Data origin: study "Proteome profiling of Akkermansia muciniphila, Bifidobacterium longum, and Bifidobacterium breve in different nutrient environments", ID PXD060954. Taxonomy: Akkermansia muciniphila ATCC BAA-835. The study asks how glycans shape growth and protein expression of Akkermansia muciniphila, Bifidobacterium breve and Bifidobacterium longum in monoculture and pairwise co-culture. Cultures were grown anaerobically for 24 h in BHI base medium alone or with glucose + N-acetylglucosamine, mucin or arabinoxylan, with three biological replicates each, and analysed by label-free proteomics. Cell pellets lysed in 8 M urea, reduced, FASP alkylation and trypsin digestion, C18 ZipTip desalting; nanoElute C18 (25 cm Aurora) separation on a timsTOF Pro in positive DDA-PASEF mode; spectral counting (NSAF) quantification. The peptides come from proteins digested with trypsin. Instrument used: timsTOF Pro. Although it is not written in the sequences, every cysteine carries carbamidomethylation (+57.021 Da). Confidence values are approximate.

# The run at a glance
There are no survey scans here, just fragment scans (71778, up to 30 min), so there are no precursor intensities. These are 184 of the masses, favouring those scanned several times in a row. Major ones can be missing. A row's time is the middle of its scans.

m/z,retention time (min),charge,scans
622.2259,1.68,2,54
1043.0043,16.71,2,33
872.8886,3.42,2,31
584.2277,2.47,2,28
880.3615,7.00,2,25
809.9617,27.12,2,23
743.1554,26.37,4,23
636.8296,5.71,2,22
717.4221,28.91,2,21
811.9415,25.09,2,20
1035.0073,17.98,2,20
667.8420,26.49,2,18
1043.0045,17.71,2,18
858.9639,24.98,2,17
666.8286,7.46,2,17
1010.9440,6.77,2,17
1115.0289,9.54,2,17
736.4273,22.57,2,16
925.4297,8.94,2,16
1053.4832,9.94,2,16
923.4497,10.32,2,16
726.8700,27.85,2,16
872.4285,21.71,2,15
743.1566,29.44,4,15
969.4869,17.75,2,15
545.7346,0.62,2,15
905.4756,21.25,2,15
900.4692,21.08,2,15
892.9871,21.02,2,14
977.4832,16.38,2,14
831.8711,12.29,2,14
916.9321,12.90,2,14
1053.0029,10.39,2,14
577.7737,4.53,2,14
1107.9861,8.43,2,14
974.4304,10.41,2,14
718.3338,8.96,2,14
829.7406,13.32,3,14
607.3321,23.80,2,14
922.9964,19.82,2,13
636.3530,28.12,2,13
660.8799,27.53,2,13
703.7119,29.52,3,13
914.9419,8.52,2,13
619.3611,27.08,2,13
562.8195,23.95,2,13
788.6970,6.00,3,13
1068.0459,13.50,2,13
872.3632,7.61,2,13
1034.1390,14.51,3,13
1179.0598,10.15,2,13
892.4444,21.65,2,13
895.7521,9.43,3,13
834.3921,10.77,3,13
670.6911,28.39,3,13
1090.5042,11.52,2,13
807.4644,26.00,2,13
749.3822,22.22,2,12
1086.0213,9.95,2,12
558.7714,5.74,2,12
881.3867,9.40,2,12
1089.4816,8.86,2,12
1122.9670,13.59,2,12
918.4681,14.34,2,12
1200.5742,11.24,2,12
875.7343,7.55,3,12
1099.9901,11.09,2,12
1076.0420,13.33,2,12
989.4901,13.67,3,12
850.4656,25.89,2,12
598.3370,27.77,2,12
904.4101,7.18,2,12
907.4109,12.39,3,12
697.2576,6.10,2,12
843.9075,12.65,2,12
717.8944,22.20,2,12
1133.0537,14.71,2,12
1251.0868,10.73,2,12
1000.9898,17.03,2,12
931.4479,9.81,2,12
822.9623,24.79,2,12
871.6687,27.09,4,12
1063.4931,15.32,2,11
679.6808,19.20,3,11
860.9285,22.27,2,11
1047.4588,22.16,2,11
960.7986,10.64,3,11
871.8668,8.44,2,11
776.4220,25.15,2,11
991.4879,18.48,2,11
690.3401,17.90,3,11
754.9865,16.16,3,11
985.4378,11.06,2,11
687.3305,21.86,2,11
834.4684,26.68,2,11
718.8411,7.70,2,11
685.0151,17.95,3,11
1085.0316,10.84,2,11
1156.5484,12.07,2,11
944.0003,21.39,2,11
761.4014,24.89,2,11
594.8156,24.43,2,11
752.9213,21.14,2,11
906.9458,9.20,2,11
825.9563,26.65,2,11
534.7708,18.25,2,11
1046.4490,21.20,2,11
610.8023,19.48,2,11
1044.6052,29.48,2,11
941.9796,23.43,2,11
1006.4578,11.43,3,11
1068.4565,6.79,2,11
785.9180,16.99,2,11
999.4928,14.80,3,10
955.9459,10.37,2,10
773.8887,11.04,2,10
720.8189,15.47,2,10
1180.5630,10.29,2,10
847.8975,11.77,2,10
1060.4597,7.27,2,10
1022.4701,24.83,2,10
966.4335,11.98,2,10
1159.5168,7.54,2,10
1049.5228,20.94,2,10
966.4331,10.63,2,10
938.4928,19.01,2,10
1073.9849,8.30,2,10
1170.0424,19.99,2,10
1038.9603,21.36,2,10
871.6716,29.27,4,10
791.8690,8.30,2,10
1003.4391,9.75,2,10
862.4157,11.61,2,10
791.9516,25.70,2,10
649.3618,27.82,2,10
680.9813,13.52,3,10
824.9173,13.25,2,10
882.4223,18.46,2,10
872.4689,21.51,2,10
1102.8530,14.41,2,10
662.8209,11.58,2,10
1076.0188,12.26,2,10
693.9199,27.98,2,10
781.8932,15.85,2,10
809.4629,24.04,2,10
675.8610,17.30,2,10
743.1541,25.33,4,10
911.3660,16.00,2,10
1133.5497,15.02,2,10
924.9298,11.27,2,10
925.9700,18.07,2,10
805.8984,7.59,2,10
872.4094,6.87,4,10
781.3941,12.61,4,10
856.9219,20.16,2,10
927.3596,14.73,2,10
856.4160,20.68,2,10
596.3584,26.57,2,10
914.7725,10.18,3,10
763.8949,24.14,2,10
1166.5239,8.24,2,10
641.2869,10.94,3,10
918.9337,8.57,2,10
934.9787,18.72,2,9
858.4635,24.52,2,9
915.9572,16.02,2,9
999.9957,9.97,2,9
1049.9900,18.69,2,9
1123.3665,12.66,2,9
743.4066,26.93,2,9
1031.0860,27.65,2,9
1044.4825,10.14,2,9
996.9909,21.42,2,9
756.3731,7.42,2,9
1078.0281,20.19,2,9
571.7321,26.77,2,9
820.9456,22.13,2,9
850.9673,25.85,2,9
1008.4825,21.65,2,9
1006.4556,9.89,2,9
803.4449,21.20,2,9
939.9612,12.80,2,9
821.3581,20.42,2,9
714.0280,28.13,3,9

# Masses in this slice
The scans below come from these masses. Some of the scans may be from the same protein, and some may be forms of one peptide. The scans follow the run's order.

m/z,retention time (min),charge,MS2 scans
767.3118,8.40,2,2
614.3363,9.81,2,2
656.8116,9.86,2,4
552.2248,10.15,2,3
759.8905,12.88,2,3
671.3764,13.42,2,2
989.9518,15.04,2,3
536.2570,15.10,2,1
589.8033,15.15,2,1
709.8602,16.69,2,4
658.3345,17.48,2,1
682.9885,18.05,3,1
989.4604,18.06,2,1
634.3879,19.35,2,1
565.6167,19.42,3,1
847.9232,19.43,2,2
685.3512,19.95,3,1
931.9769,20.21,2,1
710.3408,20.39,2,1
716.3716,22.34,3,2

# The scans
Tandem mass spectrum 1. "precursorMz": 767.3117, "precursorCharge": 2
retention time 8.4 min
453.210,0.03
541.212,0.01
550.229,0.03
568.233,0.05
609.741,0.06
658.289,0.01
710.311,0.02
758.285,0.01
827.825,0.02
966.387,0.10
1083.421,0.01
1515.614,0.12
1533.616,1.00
Peaks accounted for:
- y8, 966.387
- y9^2+ +D, 541.212
- y10^2+ +H, 609.741
- b4, 453.210
- b5 +D, 568.233
- b5-H2O, 550.229
- precursor, 1533.616
Proposed sequence: ESVHDPCPYCGGR
Certainty: 0.90

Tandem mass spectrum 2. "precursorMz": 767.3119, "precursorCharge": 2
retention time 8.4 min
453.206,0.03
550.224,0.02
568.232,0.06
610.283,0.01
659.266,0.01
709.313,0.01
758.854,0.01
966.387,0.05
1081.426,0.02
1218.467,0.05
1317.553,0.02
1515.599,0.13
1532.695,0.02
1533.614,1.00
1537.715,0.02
Same precursor as scan 1 and at about the same time. The peaks in common include scan 1's b4, b5 and y8.
Peaks accounted for:
- y6, 709.313
- y8 +PC, 966.387
- y9 +D, 1081.426
- y10 +H, 1218.467
- y11 +V, 1317.553
- y11^2+, 659.266
- b4, 453.206
- b5 +D, 568.232
- b5-H2O, 550.224
- precursor, 1533.614
Proposed sequence: ESVHDPCPYCGGR
Certainty: 0.90

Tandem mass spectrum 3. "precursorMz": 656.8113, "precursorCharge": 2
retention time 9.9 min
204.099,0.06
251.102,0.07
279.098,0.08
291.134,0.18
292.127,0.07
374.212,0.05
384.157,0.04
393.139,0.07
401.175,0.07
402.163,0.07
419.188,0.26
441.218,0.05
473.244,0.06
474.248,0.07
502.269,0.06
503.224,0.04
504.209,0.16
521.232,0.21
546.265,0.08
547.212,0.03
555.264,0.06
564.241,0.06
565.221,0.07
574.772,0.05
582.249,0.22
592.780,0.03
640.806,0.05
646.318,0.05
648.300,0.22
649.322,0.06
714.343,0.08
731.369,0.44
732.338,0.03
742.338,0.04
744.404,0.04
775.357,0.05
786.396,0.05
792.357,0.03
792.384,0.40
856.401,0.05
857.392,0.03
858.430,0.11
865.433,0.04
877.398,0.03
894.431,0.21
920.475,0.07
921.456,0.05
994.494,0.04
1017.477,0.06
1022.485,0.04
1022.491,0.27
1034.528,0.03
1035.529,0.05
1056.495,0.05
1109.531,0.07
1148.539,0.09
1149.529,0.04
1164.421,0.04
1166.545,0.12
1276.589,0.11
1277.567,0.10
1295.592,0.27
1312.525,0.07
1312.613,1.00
Peaks accounted for:
- y2 +GQ, 204.099
- y3 +S, 291.134
- y4 +Q, 419.188
- y5 +Y, 582.249
- y7 +PL, 792.384
- y8 +K, 920.475
- y9 +N, 1034.528
- b2 +YD, 279.098
- b3 +N, 393.139
- b4 +K, 521.232
- b6 +PL, 731.369
- b7 +Y, 894.431
- b8 +Q, 1022.491
- b9 +S, 1109.531
- b9^2+, 555.264
- b10 +G, 1166.545
- y4-H2O, 401.175
- y4-NH3, 402.163
- y5-H2O, 564.241
- y5-NH3, 565.221
- y7-NH3, 775.357
- b4-H2O, 503.224
- b4-NH3, 504.209
- b6-NH3, 714.343
- b7-NH3, 877.398
- b9-H2O^2+, 546.265
- b10-H2O, 1148.539
- b10-NH3, 1149.529
- b10-H2O^2+, 574.772
- a2, 251.102
- a8, 994.494
- precursor-NH3^2+, 648.300
- precursor, 1312.613
- int. YQ, 292.127
- int. PLYQSG, 646.318
Proposed sequence: YDNKPLYQSGQ
Certainty: 0.99

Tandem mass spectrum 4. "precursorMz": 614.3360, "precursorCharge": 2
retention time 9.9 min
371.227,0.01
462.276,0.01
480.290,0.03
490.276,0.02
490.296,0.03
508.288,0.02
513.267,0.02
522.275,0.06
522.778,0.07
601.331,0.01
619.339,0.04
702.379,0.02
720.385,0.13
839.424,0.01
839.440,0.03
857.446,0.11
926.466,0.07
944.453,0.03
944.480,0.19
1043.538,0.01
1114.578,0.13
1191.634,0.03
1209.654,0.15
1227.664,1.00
Peaks accounted for:
- y4, 490.296
- y5 +E, 619.339
- y6 +T, 720.385
- y7 +H, 857.446
- y8 +S, 944.480
- y9 +V, 1043.538
- y9^2+, 522.275
- y10 +A, 1114.578
- b4, 371.227
- b5 +H, 508.288
- b8 +TET, 839.424
- y5-H2O, 601.331
- y6-H2O, 702.379
- y7-H2O, 839.440
- y8-H2O, 926.466
- y9-H2O^2+, 513.267
- b5-H2O, 490.276
- a5, 480.290
- precursor, 1227.664
- y9^2+ 13C, 522.778
Proposed sequence: LAVSHTETTLR
Certainty: 0.99

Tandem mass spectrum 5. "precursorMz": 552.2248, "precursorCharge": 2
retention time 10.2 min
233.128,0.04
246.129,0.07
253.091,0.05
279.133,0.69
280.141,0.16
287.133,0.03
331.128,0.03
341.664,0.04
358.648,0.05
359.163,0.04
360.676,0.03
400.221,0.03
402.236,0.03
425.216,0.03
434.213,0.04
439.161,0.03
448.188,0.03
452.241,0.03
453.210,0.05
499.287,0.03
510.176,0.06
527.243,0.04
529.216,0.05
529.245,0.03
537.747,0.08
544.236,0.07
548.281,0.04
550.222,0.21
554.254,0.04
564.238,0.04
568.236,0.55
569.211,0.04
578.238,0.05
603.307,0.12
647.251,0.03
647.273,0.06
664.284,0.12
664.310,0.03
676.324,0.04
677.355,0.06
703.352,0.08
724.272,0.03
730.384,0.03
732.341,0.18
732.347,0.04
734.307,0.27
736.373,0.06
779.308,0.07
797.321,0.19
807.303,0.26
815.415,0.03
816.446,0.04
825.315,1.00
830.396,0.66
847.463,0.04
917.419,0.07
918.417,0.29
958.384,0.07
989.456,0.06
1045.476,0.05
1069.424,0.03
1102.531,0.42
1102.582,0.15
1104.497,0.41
Relative to scan 2, this peptide measures about 430.17 Da lighter. Recurring here: that scan's b4 and b5. Moved by the same mass: scan 2's y6 to 279.133 (y2 here).
Peaks accounted for:
- y2 +PY, 279.133
- y3 +C, 439.161
- b4, 453.210
- b5 +D, 568.236
- b7 +PC, 825.315
- b5-H2O, 550.222
- b6-H2O, 647.273
- b7-H2O, 807.303
- a4, 425.216
- a7, 797.321
- int. HDPC, 510.176
Proposed sequence: ESVHDPCPY
Certainty: 0.95

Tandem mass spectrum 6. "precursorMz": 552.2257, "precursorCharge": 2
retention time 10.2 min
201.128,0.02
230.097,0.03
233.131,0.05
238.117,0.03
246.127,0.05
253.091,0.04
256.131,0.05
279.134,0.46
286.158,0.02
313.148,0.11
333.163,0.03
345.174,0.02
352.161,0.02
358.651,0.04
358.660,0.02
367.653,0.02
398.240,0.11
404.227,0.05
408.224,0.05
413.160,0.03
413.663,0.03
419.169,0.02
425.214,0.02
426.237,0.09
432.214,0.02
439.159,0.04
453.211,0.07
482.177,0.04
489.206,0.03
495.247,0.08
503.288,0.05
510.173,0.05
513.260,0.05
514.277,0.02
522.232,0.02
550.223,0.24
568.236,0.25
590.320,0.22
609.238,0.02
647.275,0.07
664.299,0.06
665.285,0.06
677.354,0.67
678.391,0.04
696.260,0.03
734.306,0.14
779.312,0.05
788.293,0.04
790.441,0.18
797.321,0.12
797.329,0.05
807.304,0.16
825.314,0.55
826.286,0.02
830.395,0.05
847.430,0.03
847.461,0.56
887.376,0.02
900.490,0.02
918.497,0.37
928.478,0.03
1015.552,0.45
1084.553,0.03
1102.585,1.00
Same precursor as scan 5 and at about the same time. The peaks in common include that scan's b4, b5, b7, y2 and y3.
Peaks accounted for:
- y2 +PY, 279.134
- y3 +C, 439.159
- y6 +HDP, 788.293
- y7 +V, 887.376
- b4, 453.211
- b5 +D, 568.236
- b6 +P, 665.285
- b7 +C, 825.314
- b7^2+, 413.160
- b5-H2O, 550.223
- b6-H2O, 647.275
- b7-H2O, 807.304
- a4, 425.214
- a7, 797.321
- int. VHD, 352.161
- int. HDPC, 510.173
Proposed sequence: ESVHDPCPY
Certainty: 0.99

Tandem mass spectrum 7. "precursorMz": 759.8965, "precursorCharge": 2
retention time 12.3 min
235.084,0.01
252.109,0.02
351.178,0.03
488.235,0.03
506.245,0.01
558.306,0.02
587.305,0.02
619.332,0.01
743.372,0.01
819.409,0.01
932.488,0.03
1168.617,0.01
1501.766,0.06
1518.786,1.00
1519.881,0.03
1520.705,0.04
Peaks accounted for:
- y4, 506.245
- y5 +L, 619.332
- y7 +AE, 819.409
- y8 +I, 932.488
- y10 +HV, 1168.617
- b2 +NH, 252.109
- b3 +V, 351.178
- b4 +H, 488.235
- b5 +V, 587.305
- b2-NH3, 235.084
- precursor, 1518.786
Proposed sequence: NHVHVIAELTEEK
Certainty: 0.90

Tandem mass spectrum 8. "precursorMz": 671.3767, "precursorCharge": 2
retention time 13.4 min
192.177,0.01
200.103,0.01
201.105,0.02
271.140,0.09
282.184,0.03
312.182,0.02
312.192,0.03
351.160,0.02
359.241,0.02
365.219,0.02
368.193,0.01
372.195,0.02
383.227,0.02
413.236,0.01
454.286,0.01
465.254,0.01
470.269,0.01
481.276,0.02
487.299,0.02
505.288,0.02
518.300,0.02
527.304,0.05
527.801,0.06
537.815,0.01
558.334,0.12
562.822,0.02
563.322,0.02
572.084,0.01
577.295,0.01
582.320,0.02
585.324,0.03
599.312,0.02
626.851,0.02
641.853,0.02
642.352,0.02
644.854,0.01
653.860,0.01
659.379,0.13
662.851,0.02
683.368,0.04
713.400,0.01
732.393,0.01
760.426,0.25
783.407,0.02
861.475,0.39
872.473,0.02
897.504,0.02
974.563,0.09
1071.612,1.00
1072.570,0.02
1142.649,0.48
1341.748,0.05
Peaks accounted for:
- y3 +LAR, 359.241
- y4 +Q, 487.299
- y5 +A, 558.334
- y6 +T, 659.379
- y7 +T, 760.426
- y8 +T, 861.475
- y9 +I, 974.563
- y10 +P, 1071.612
- y11 +A, 1142.649
- b2 +AQ, 200.103
- b3 +A, 271.140
- b4 +P, 368.193
- b5 +I, 481.276
- b6 +T, 582.320
- b7 +T, 683.368
- y4-NH3, 470.269
- y6-NH3, 642.352
- y10-H2O^2+, 527.304
- y10-NH3^2+, 527.801
- y11-H2O^2+, 562.822
- y11-NH3^2+, 563.322
- y12-H2O^2+, 626.851
- b4-NH3, 351.160
- precursor, 1341.748
- int. PIT, 312.192
- int. APIT, 383.227
- int. PITT, 413.236
- int. PITTTA, 585.324
Proposed sequence: AQAPITTTAQLAR
Certainty: 0.99

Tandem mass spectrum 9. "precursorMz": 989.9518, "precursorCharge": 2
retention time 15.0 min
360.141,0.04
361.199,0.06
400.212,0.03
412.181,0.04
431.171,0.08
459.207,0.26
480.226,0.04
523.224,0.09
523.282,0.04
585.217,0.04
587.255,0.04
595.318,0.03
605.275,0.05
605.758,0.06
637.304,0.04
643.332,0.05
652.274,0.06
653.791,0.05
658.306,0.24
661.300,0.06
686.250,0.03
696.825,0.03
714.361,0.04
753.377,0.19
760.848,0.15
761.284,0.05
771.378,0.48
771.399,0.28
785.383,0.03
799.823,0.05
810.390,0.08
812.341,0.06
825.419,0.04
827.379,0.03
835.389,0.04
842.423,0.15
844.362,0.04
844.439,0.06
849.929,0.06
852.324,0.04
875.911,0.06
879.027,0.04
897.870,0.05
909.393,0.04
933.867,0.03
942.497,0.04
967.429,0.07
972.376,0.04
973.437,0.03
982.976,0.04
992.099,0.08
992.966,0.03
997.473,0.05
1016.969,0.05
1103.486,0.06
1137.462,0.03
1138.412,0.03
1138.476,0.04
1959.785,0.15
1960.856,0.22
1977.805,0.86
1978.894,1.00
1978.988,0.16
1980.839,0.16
Peaks accounted for:
- y4, 523.224
- y5 +E, 652.274
- y10, 1137.462
- y12^2+ +LA, 661.300
- y13^2+ +A, 696.825
- y14^2+ +Q, 760.848
- y15^2+ +V, 810.390
- b3 +TEE, 360.141
- b4 +V, 459.207
- b6 +QA, 658.306
- b7 +L, 771.378
- b8 +A, 842.423
- b7-H2O, 753.377
- precursor, 1978.894
Proposed sequence: TEEVQALAN(deam)GLAEETSCR
Certainty: 0.60

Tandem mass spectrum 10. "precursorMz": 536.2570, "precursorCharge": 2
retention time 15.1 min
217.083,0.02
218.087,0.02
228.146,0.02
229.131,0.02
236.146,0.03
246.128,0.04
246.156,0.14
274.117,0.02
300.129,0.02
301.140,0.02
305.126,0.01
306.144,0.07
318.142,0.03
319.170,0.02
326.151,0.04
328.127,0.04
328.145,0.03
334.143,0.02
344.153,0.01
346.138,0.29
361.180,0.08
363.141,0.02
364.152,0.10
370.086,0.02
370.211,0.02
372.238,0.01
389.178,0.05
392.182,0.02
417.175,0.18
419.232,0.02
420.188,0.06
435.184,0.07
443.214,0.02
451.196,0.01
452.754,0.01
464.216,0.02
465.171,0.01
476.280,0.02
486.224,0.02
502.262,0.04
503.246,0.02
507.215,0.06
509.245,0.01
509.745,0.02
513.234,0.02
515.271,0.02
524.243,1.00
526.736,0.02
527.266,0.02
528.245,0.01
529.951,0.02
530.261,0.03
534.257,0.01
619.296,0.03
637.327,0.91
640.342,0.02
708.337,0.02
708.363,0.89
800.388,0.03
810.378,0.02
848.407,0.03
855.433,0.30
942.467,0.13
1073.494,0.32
Peaks accounted for:
- y2 +AR, 246.156
- y3 +D, 361.180
- y4 +Y, 524.243
- y5 +I, 637.327
- y5^2+, 319.170
- y6 +A, 708.363
- y7 +F, 855.433
- y8 +S, 942.467
- b2 +ES, 217.083
- b3 +F, 364.152
- b4 +A, 435.184
- y2-H2O, 228.146
- y2-NH3, 229.131
- y3-NH3, 344.153
- y4-NH3, 507.215
- b3-H2O, 346.138
- b4-H2O, 417.175
- b5-H2O, 530.261
- int. SFA, 306.144
- int. IYD, 392.182
Proposed sequence: ESFAIYDAR
Certainty: 0.99

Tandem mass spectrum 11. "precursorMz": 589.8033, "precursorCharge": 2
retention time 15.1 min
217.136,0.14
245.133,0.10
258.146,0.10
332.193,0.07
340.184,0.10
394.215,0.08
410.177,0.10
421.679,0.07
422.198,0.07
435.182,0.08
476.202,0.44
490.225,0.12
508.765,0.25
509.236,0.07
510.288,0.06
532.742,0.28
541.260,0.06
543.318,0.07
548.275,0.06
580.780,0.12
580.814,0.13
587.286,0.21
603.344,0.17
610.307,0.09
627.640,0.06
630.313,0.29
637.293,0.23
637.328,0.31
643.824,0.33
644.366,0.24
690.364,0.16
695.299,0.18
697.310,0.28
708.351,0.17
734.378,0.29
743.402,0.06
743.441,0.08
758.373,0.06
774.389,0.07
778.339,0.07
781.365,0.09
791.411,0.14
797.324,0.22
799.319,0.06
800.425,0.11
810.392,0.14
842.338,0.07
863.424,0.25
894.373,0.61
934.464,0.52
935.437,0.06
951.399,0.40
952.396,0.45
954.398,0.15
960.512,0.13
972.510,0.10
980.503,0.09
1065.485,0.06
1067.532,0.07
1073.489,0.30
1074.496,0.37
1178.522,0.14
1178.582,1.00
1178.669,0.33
Peaks accounted for:
- y3 +GQK, 332.193
- y6 +SLA, 603.344
- y7 +M, 734.378
- y8 +E, 863.424
- y9 +A, 934.464
- b2 +LM, 245.133
- y2-NH3, 258.146
- a2, 217.136
- precursor, 1178.582
Proposed sequence: LMAEMSLAGQK
Certainty: 0.70

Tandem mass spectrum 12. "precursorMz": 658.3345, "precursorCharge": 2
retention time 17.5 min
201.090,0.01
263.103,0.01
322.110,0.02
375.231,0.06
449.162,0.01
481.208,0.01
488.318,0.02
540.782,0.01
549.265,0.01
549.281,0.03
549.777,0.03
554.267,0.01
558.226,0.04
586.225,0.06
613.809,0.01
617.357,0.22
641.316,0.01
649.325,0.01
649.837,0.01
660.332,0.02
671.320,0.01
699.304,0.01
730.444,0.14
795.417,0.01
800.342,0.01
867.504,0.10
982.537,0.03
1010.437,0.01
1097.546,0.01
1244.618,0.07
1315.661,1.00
Peaks accounted for:
- y3 +SLR, 375.231
- y4 +L, 488.318
- y5 +E, 617.357
- y6 +I, 730.444
- y7 +H, 867.504
- y8 +D, 982.537
- y9 +D, 1097.546
- y9^2+, 549.281
- y10 +F, 1244.618
- b4, 449.162
- b5 +H, 586.225
- b6 +I, 699.304
- y10-H2O^2+, 613.809
- b9-H2O, 1010.437
- a5, 558.226
- precursor-H2O^2+, 649.325
- precursor, 1315.661
Proposed sequence: AFDDHIELSLR
Certainty: 0.99

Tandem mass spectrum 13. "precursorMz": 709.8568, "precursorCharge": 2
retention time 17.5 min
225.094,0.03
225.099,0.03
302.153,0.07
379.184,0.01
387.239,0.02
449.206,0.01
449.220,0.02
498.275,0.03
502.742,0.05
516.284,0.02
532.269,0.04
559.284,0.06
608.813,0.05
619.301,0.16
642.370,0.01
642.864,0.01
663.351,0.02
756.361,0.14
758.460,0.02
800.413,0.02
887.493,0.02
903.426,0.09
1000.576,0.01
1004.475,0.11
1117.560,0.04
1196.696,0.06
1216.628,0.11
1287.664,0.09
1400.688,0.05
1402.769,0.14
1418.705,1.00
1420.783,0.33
Peaks accounted for:
- y4, 532.269
- y5 +S, 619.301
- y6 +H, 756.361
- y7 +F, 903.426
- y8 +T, 1004.475
- y8^2+, 502.742
- y9 +I, 1117.560
- y9^2+, 559.284
- y10 +V, 1216.628
- y10^2+, 608.813
- y11 +A, 1287.664
- b3 +MAV, 302.153
- b5 +IT, 516.284
- b6 +F, 663.351
- b7 +H, 800.413
- b5-H2O, 498.275
- precursor, 1418.705
Proposed sequence: MAVITFHSLEDR
Certainty: 0.99

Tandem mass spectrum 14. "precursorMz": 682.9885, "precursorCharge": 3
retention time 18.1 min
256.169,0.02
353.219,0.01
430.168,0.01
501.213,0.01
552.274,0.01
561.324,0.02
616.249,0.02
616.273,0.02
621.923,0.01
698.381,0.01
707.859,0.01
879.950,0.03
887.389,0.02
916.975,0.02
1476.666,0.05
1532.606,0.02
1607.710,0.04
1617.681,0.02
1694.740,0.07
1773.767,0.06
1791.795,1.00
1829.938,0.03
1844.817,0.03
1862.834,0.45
Peaks accounted for:
- y5, 561.324
- y6 +H, 698.381
- y12, 1476.666
- y13 +M, 1607.710
- y14 +S, 1694.740
- y15 +P, 1791.795
- y16 +A, 1862.834
- b4, 353.219
- y15-H2O, 1773.767
- y15-H2O^2+, 887.389
- y16-H2O, 1844.817
- int. NWE, 430.168
- int. PSMNW, 616.249
Proposed sequence: ALAPSMNWEDAYHTEALK
Certainty: 0.90

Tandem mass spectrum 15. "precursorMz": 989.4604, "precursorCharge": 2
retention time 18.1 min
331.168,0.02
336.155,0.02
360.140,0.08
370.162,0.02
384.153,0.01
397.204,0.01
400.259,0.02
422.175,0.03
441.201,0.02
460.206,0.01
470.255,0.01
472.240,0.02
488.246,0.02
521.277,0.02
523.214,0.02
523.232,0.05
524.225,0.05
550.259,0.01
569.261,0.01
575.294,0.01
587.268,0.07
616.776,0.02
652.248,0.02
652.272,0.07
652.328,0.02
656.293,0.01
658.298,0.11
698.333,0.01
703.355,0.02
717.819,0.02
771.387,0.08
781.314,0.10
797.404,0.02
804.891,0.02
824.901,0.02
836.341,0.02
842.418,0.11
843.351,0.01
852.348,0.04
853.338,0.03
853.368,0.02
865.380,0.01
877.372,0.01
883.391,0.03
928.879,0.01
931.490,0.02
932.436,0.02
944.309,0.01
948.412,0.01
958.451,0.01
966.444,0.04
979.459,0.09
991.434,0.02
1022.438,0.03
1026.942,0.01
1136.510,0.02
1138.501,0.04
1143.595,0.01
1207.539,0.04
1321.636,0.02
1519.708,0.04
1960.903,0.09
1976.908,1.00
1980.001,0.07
Peaks accounted for:
- y3 +SCR, 422.175
- y4 +T, 523.232
- y5 +E, 652.272
- y6 +E, 781.314
- y7 +A, 852.348
- y9 +GL, 1022.438
- y10 +N, 1136.510
- y11 +A, 1207.539
- y14 +QAL, 1519.708
- b3 +TEE, 360.140
- b5 +VQ, 587.268
- b6 +A, 658.298
- b7 +L, 771.387
- b8 +A, 842.418
- y8-NH3, 948.412
- b4-H2O, 441.201
- b5-H2O, 569.261
Proposed sequence: TEEVQALANGLAEETSCR
Certainty: 0.99

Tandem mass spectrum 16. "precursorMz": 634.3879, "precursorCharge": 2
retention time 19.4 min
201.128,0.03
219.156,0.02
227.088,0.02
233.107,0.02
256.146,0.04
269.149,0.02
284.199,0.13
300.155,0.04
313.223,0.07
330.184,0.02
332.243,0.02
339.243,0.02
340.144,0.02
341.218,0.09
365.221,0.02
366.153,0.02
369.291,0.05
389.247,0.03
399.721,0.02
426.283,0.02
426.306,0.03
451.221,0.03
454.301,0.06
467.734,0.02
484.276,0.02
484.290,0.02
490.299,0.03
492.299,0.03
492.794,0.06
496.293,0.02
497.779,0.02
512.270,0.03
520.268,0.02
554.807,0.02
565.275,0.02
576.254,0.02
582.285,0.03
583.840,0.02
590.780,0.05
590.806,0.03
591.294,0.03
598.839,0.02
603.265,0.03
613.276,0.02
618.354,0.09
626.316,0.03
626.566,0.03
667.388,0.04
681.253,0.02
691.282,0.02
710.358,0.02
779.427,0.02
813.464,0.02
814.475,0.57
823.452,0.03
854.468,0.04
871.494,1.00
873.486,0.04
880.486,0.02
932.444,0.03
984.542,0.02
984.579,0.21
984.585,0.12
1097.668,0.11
Peaks accounted for:
- y3 +TIR, 389.247
- y4 +T, 490.299
- y5 +Q, 618.354
- y7 +PV, 814.475
- y8 +G, 871.494
- y9 +L, 984.585
- y9^2+, 492.794
- y10 +I, 1097.668
- b3 +GII, 284.199
- b5 +LG, 454.301
- y8-NH3, 854.468
- y9-NH3^2+, 484.276
- a5, 426.306
Proposed sequence: GIILGPVQTTIR
Certainty: 0.99

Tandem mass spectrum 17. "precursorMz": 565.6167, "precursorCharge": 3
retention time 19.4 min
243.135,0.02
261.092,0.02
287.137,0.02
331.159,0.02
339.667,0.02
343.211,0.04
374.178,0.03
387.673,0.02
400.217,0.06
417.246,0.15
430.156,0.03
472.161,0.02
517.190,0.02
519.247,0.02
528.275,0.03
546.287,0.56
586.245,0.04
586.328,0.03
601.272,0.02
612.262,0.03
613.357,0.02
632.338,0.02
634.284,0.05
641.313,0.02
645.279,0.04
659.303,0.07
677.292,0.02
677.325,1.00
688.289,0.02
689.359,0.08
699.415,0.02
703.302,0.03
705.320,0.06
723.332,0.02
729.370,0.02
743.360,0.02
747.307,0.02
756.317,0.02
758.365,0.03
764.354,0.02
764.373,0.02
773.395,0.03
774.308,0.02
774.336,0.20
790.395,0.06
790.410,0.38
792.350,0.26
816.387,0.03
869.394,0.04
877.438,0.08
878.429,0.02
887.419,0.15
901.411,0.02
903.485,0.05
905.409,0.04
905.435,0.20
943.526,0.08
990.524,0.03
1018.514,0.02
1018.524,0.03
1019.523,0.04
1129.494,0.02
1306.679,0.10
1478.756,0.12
Peaks accounted for:
- y3 +LER, 417.246
- y4 +E, 546.287
- y5 +M, 677.325
- y6 +L, 790.410
- y7 +L, 903.485
- y8 +S, 990.524
- b4, 519.247
- b5 +D, 634.284
- b6 +A, 705.320
- b7 +S, 792.350
- b8 +L, 905.435
- b9 +L, 1018.524
- y2-NH3, 287.137
- y3-NH3, 400.217
- y4-H2O, 528.275
- y6-NH3, 773.395
- b6-NH3, 688.289
- b7-H2O, 774.336
- b7-H2O^2+, 387.673
- b8-H2O, 887.419
- a7, 764.354
- a8, 877.438
- int. EL, 243.135
- int. ME, 261.092
- int. NEDA, 430.156
- b9 13C, 1019.523
Proposed sequence: FKNEDASLLMELER
Certainty: 0.99
Apparently also in the isolation window: DVTAFESPFLKDPAR/3 at m/z 564.95, with y3 343.211, y5 586.328, y6 699.415, y11 1306.679, y13 1478.756

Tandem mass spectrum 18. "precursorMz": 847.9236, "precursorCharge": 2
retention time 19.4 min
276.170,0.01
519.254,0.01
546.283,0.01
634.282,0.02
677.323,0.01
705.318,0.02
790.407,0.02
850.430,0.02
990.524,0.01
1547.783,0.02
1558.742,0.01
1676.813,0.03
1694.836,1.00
The same neutral mass as scan 17, in a different charge state and at about the same time. Recurring here: scan 17's b4, b5, b6, y4, y5, y6 and y8.
Peaks accounted for:
- y4, 546.283
- y5 +M, 677.323
- y6 +L, 790.407
- y8 +SL, 990.524
- y13, 1547.783
- b2 +FK, 276.170
- b4 +NE, 519.254
- b5 +D, 634.282
- b6 +A, 705.318
- precursor, 1694.836
Proposed sequence: FKNEDASLLMELER
Certainty: 0.90

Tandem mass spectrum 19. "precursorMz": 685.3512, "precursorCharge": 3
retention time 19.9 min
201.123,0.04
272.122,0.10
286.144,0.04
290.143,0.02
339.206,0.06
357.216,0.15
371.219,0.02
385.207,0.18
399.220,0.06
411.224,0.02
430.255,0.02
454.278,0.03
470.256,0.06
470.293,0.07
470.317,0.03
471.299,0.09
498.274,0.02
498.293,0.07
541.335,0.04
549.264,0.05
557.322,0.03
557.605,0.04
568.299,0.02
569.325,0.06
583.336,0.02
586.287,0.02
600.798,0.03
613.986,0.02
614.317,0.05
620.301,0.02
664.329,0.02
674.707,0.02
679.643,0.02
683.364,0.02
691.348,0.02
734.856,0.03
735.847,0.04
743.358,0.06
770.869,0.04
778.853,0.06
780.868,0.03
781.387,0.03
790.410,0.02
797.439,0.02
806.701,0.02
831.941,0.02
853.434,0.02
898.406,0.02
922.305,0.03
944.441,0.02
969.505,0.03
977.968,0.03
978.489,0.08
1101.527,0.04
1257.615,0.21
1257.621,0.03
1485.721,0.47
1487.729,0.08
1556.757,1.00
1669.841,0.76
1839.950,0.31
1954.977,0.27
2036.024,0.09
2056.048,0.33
Peaks accounted for:
- y5, 549.264
- y7 +QL, 790.410
- y10 +SSH, 1101.527
- y11^2+ +V, 600.798
- y12 +G, 1257.621
- y14 +DL, 1485.721
- y14^2+, 743.358
- y15 +A, 1556.757
- y16 +L, 1669.841
- y18 +GL, 1839.950
- y18^3+, 613.986
- y19 +D, 1954.977
- b3 +VDG, 272.122
- b4 +L, 385.207
- b5 +L, 498.293
- b6 +A, 569.325
- b8 +DL, 797.439
- y12-H2O^2+, 620.301
- y14-NH3^2+, 734.856
- a5, 470.293
- a6, 541.335
- int. DGLL, 399.220
Proposed sequence: VDGLLADLGVSSHQLDTASR
Certainty: 0.99

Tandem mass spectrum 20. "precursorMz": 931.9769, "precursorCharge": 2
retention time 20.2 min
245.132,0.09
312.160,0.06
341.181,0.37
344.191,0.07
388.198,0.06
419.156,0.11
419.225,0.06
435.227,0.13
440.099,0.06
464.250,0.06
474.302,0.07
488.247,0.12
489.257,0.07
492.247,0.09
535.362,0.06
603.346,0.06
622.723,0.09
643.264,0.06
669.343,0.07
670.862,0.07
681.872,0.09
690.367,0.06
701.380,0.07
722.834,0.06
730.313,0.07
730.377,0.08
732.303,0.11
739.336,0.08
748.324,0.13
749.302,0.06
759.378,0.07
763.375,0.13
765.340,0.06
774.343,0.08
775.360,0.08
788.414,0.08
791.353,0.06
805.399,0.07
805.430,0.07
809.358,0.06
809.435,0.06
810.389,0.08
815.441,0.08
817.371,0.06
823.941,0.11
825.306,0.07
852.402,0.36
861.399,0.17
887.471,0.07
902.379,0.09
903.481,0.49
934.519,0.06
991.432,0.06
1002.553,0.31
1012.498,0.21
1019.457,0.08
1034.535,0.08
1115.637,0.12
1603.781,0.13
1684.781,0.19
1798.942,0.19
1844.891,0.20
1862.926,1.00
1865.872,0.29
Peaks accounted for:
- y4, 474.302
- y5 +E, 603.346
- y8 +VNS, 903.481
- y9 +V, 1002.553
- y10 +I, 1115.637
- y15^2+, 823.941
- b8, 861.399
- y13-NH3^2+, 730.377
- int. GDM(ox)V, 419.156
Proposed sequence: DTIGDM(ox)VIVVNSEVLSR
Certainty: 0.90

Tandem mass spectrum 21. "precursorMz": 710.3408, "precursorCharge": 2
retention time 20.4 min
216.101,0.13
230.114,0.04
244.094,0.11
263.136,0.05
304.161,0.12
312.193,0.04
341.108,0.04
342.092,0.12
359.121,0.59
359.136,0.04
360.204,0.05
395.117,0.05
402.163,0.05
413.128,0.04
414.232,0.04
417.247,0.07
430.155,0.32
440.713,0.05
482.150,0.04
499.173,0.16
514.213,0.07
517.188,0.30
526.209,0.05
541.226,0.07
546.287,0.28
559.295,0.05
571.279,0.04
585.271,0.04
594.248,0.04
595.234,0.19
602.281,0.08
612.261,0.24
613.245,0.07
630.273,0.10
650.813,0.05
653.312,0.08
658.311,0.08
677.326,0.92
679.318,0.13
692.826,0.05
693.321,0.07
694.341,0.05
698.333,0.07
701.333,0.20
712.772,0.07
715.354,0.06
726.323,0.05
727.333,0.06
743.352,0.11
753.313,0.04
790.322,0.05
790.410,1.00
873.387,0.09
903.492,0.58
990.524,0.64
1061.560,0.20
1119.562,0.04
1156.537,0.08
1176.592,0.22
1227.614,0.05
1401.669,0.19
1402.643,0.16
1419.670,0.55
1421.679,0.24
Relative to scan 17, this peptide measures about 275.16 Da lighter. The peaks in common include scan 17's y3, y4, y5, y6, y7 and y8. Moved by the same mass: that scan's b4 to 244.094 (b2 here), b5 to 359.121 (b3 here), b6 to 430.155 (b4 here), b7 to 517.188 (b5 here), b8 to 630.273 (b6 here).
Peaks accounted for:
- y2 +ER, 304.161
- y3 +L, 417.247
- y4 +E, 546.287
- y5 +M, 677.326
- y6 +L, 790.410
- y7 +L, 903.492
- y8 +S, 990.524
- y9 +A, 1061.560
- y10 +D, 1176.592
- y11^2+ +E, 653.312
- b2 +NE, 244.094
- b3 +D, 359.121
- b4 +A, 430.155
- b5 +S, 517.188
- b6 +L, 630.273
- b7 +L, 743.352
- b3-H2O, 341.108
- b3-NH3, 342.092
- b4-NH3, 413.128
- b5-H2O, 499.173
- b6-H2O, 612.261
- b6-NH3, 613.245
- b7-NH3, 726.323
- a2, 216.101
- a4, 402.163
- a6, 602.281
- precursor-H2O^2+, 701.333
- precursor, 1419.670
Proposed sequence: NEDASLLMELER
Certainty: 0.99

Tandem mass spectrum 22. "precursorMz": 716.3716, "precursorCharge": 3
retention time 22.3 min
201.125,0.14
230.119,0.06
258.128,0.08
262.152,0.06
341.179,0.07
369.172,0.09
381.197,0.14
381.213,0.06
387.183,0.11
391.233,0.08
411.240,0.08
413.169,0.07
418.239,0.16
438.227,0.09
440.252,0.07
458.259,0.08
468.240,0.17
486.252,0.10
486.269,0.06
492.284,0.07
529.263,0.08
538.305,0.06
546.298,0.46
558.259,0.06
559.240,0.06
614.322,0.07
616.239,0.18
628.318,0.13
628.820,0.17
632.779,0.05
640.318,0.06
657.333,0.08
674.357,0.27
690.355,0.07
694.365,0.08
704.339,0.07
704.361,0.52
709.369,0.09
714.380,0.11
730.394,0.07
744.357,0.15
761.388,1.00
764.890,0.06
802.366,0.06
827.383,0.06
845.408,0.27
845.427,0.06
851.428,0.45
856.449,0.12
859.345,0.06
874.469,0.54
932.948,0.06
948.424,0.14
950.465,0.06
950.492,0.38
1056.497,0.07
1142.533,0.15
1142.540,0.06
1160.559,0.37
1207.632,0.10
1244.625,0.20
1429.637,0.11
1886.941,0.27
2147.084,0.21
Peaks accounted for:
- y2 +SR, 262.152
- y4 +GV, 418.239
- y5 +Q, 546.298
- y6 +Q, 674.357
- y7 +S, 761.388
- y7^2+, 381.197
- y8 +L, 874.469
- y13^2+, 709.369
- b7, 730.394
- b8 +D, 845.408
- b11 +VES, 1160.559
- y5-NH3, 529.263
- y6-NH3, 657.333
- y7-NH3, 744.357
- y8-H2O, 856.449
- y14-NH3^2+, 764.890
- b5-NH3, 438.227
- b10-NH3, 1056.497
- b11-H2O, 1142.540
Proposed sequence: VLAGNFQDVESILSQQGVSR
Certainty: 0.90

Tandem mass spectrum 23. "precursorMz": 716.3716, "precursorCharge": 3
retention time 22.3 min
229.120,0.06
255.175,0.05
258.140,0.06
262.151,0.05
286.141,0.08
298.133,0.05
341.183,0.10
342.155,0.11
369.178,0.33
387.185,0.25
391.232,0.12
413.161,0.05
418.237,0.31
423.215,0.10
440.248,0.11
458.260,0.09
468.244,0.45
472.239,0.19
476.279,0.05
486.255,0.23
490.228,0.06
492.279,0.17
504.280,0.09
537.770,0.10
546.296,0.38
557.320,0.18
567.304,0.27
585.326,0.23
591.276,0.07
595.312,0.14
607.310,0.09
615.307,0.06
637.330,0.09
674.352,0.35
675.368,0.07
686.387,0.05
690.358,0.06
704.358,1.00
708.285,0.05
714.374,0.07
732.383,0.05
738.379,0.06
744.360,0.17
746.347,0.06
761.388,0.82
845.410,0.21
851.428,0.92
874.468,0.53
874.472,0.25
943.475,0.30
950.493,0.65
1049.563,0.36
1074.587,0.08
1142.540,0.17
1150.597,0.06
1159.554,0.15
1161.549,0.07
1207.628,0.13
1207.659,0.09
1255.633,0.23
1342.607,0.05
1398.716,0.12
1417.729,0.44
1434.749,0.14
Same precursor as scan 22 and at about the same time. Recurring here: that scan's b8, y2, y4, y5, y6, y7 and y8.
Peaks accounted for:
- y2 +SR, 262.151
- y4 +GV, 418.237
- y5 +Q, 546.296
- y6 +Q, 674.352
- y7 +S, 761.388
- y8 +L, 874.472
- y10 +SI, 1074.587
- y13 +DVE, 1417.729
- b8, 845.410
- y7-NH3, 744.360
- b11-H2O, 1142.540
- b12-H2O, 1255.633
- int. FQDV, 490.228
Proposed sequence: VLAGNFQDVESILSQQGVSR
Certainty: 0.90

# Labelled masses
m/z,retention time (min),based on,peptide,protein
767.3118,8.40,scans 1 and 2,ESVHDPCPYCGGR,Ribonuclease G (A0A2N8I1Y1)
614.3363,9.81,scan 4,LAVSHTETTLR,Uncharacterized protein (B2UPX9)
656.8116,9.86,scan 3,YDNKPLYQSGQ,Ribonuclease G (A0A2N8I1Y1)
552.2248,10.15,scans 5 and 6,ESVHDPCPY,Ribonuclease G (A0A2N8I1Y1)
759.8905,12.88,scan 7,NHVHVIAELTEEK,rsmH
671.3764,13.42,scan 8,AQAPITTTAQLAR,rsmH
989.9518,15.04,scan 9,TEEVQALAN(deam)GLAEETSCR (uncertain),"rsmH, if the peptide is right"
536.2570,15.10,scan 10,ESFAIYDAR,Ribonuclease G (A0A2N8I1Y1)
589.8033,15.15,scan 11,LMAEMSLAGQK (uncertain),"rsmH, if the peptide is right"
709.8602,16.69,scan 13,MAVITFHSLEDR,rsmH
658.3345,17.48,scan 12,AFDDHIELSLR,rsmH
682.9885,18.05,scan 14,ALAPSMNWEDAYHTEALK,rsmH
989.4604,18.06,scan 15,TEEVQALANGLAEETSCR,rsmH
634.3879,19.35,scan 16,GIILGPVQTTIR,Uncharacterized protein (B2UPX9)
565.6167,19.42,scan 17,FKNEDASLLMELER,Ribonuclease G (A0A2N8I1Y1)
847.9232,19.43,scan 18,FKNEDASLLMELER,Ribonuclease G (A0A2N8I1Y1)
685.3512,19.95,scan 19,VDGLLADLGVSSHQLDTASR,rsmH
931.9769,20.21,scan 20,DTIGDM(ox)VIVVNSEVLSR,Ribonuclease G (A0A2N8I1Y1)
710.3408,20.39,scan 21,NEDASLLMELER,Ribonuclease G (A0A2N8I1Y1)
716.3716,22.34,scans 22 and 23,VLAGNFQDVESILSQQGVSR,rsmH

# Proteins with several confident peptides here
- Scans 1, 2, 3, 5, 6, 10, 17, 18, 20 and 21: 7 peptides of Ribonuclease G (CXT95_07450, A0A2N8I1Y1). These scans cover residues 427-439, 465-495 and 512-531 of its 531 residues.
- Scans 4 and 16: 2 peptides of Uncharacterized protein (Amuc_0677, B2UPX9). These scans cover residues 112-122 and 142-153 of its 159 residues.
- Scans 7, 8, 12, 13, 14, 15, 19, 22 and 23: 8 peptides of Ribosomal RNA small subunit methyltransferase H (rsmH, B2UPL0). These scans cover residues 96-106, 115-132, 141-153, 164-181, 286-325, 384-396 and 446-457 of its 520 residues. Scans 9 and 11 may belong here too.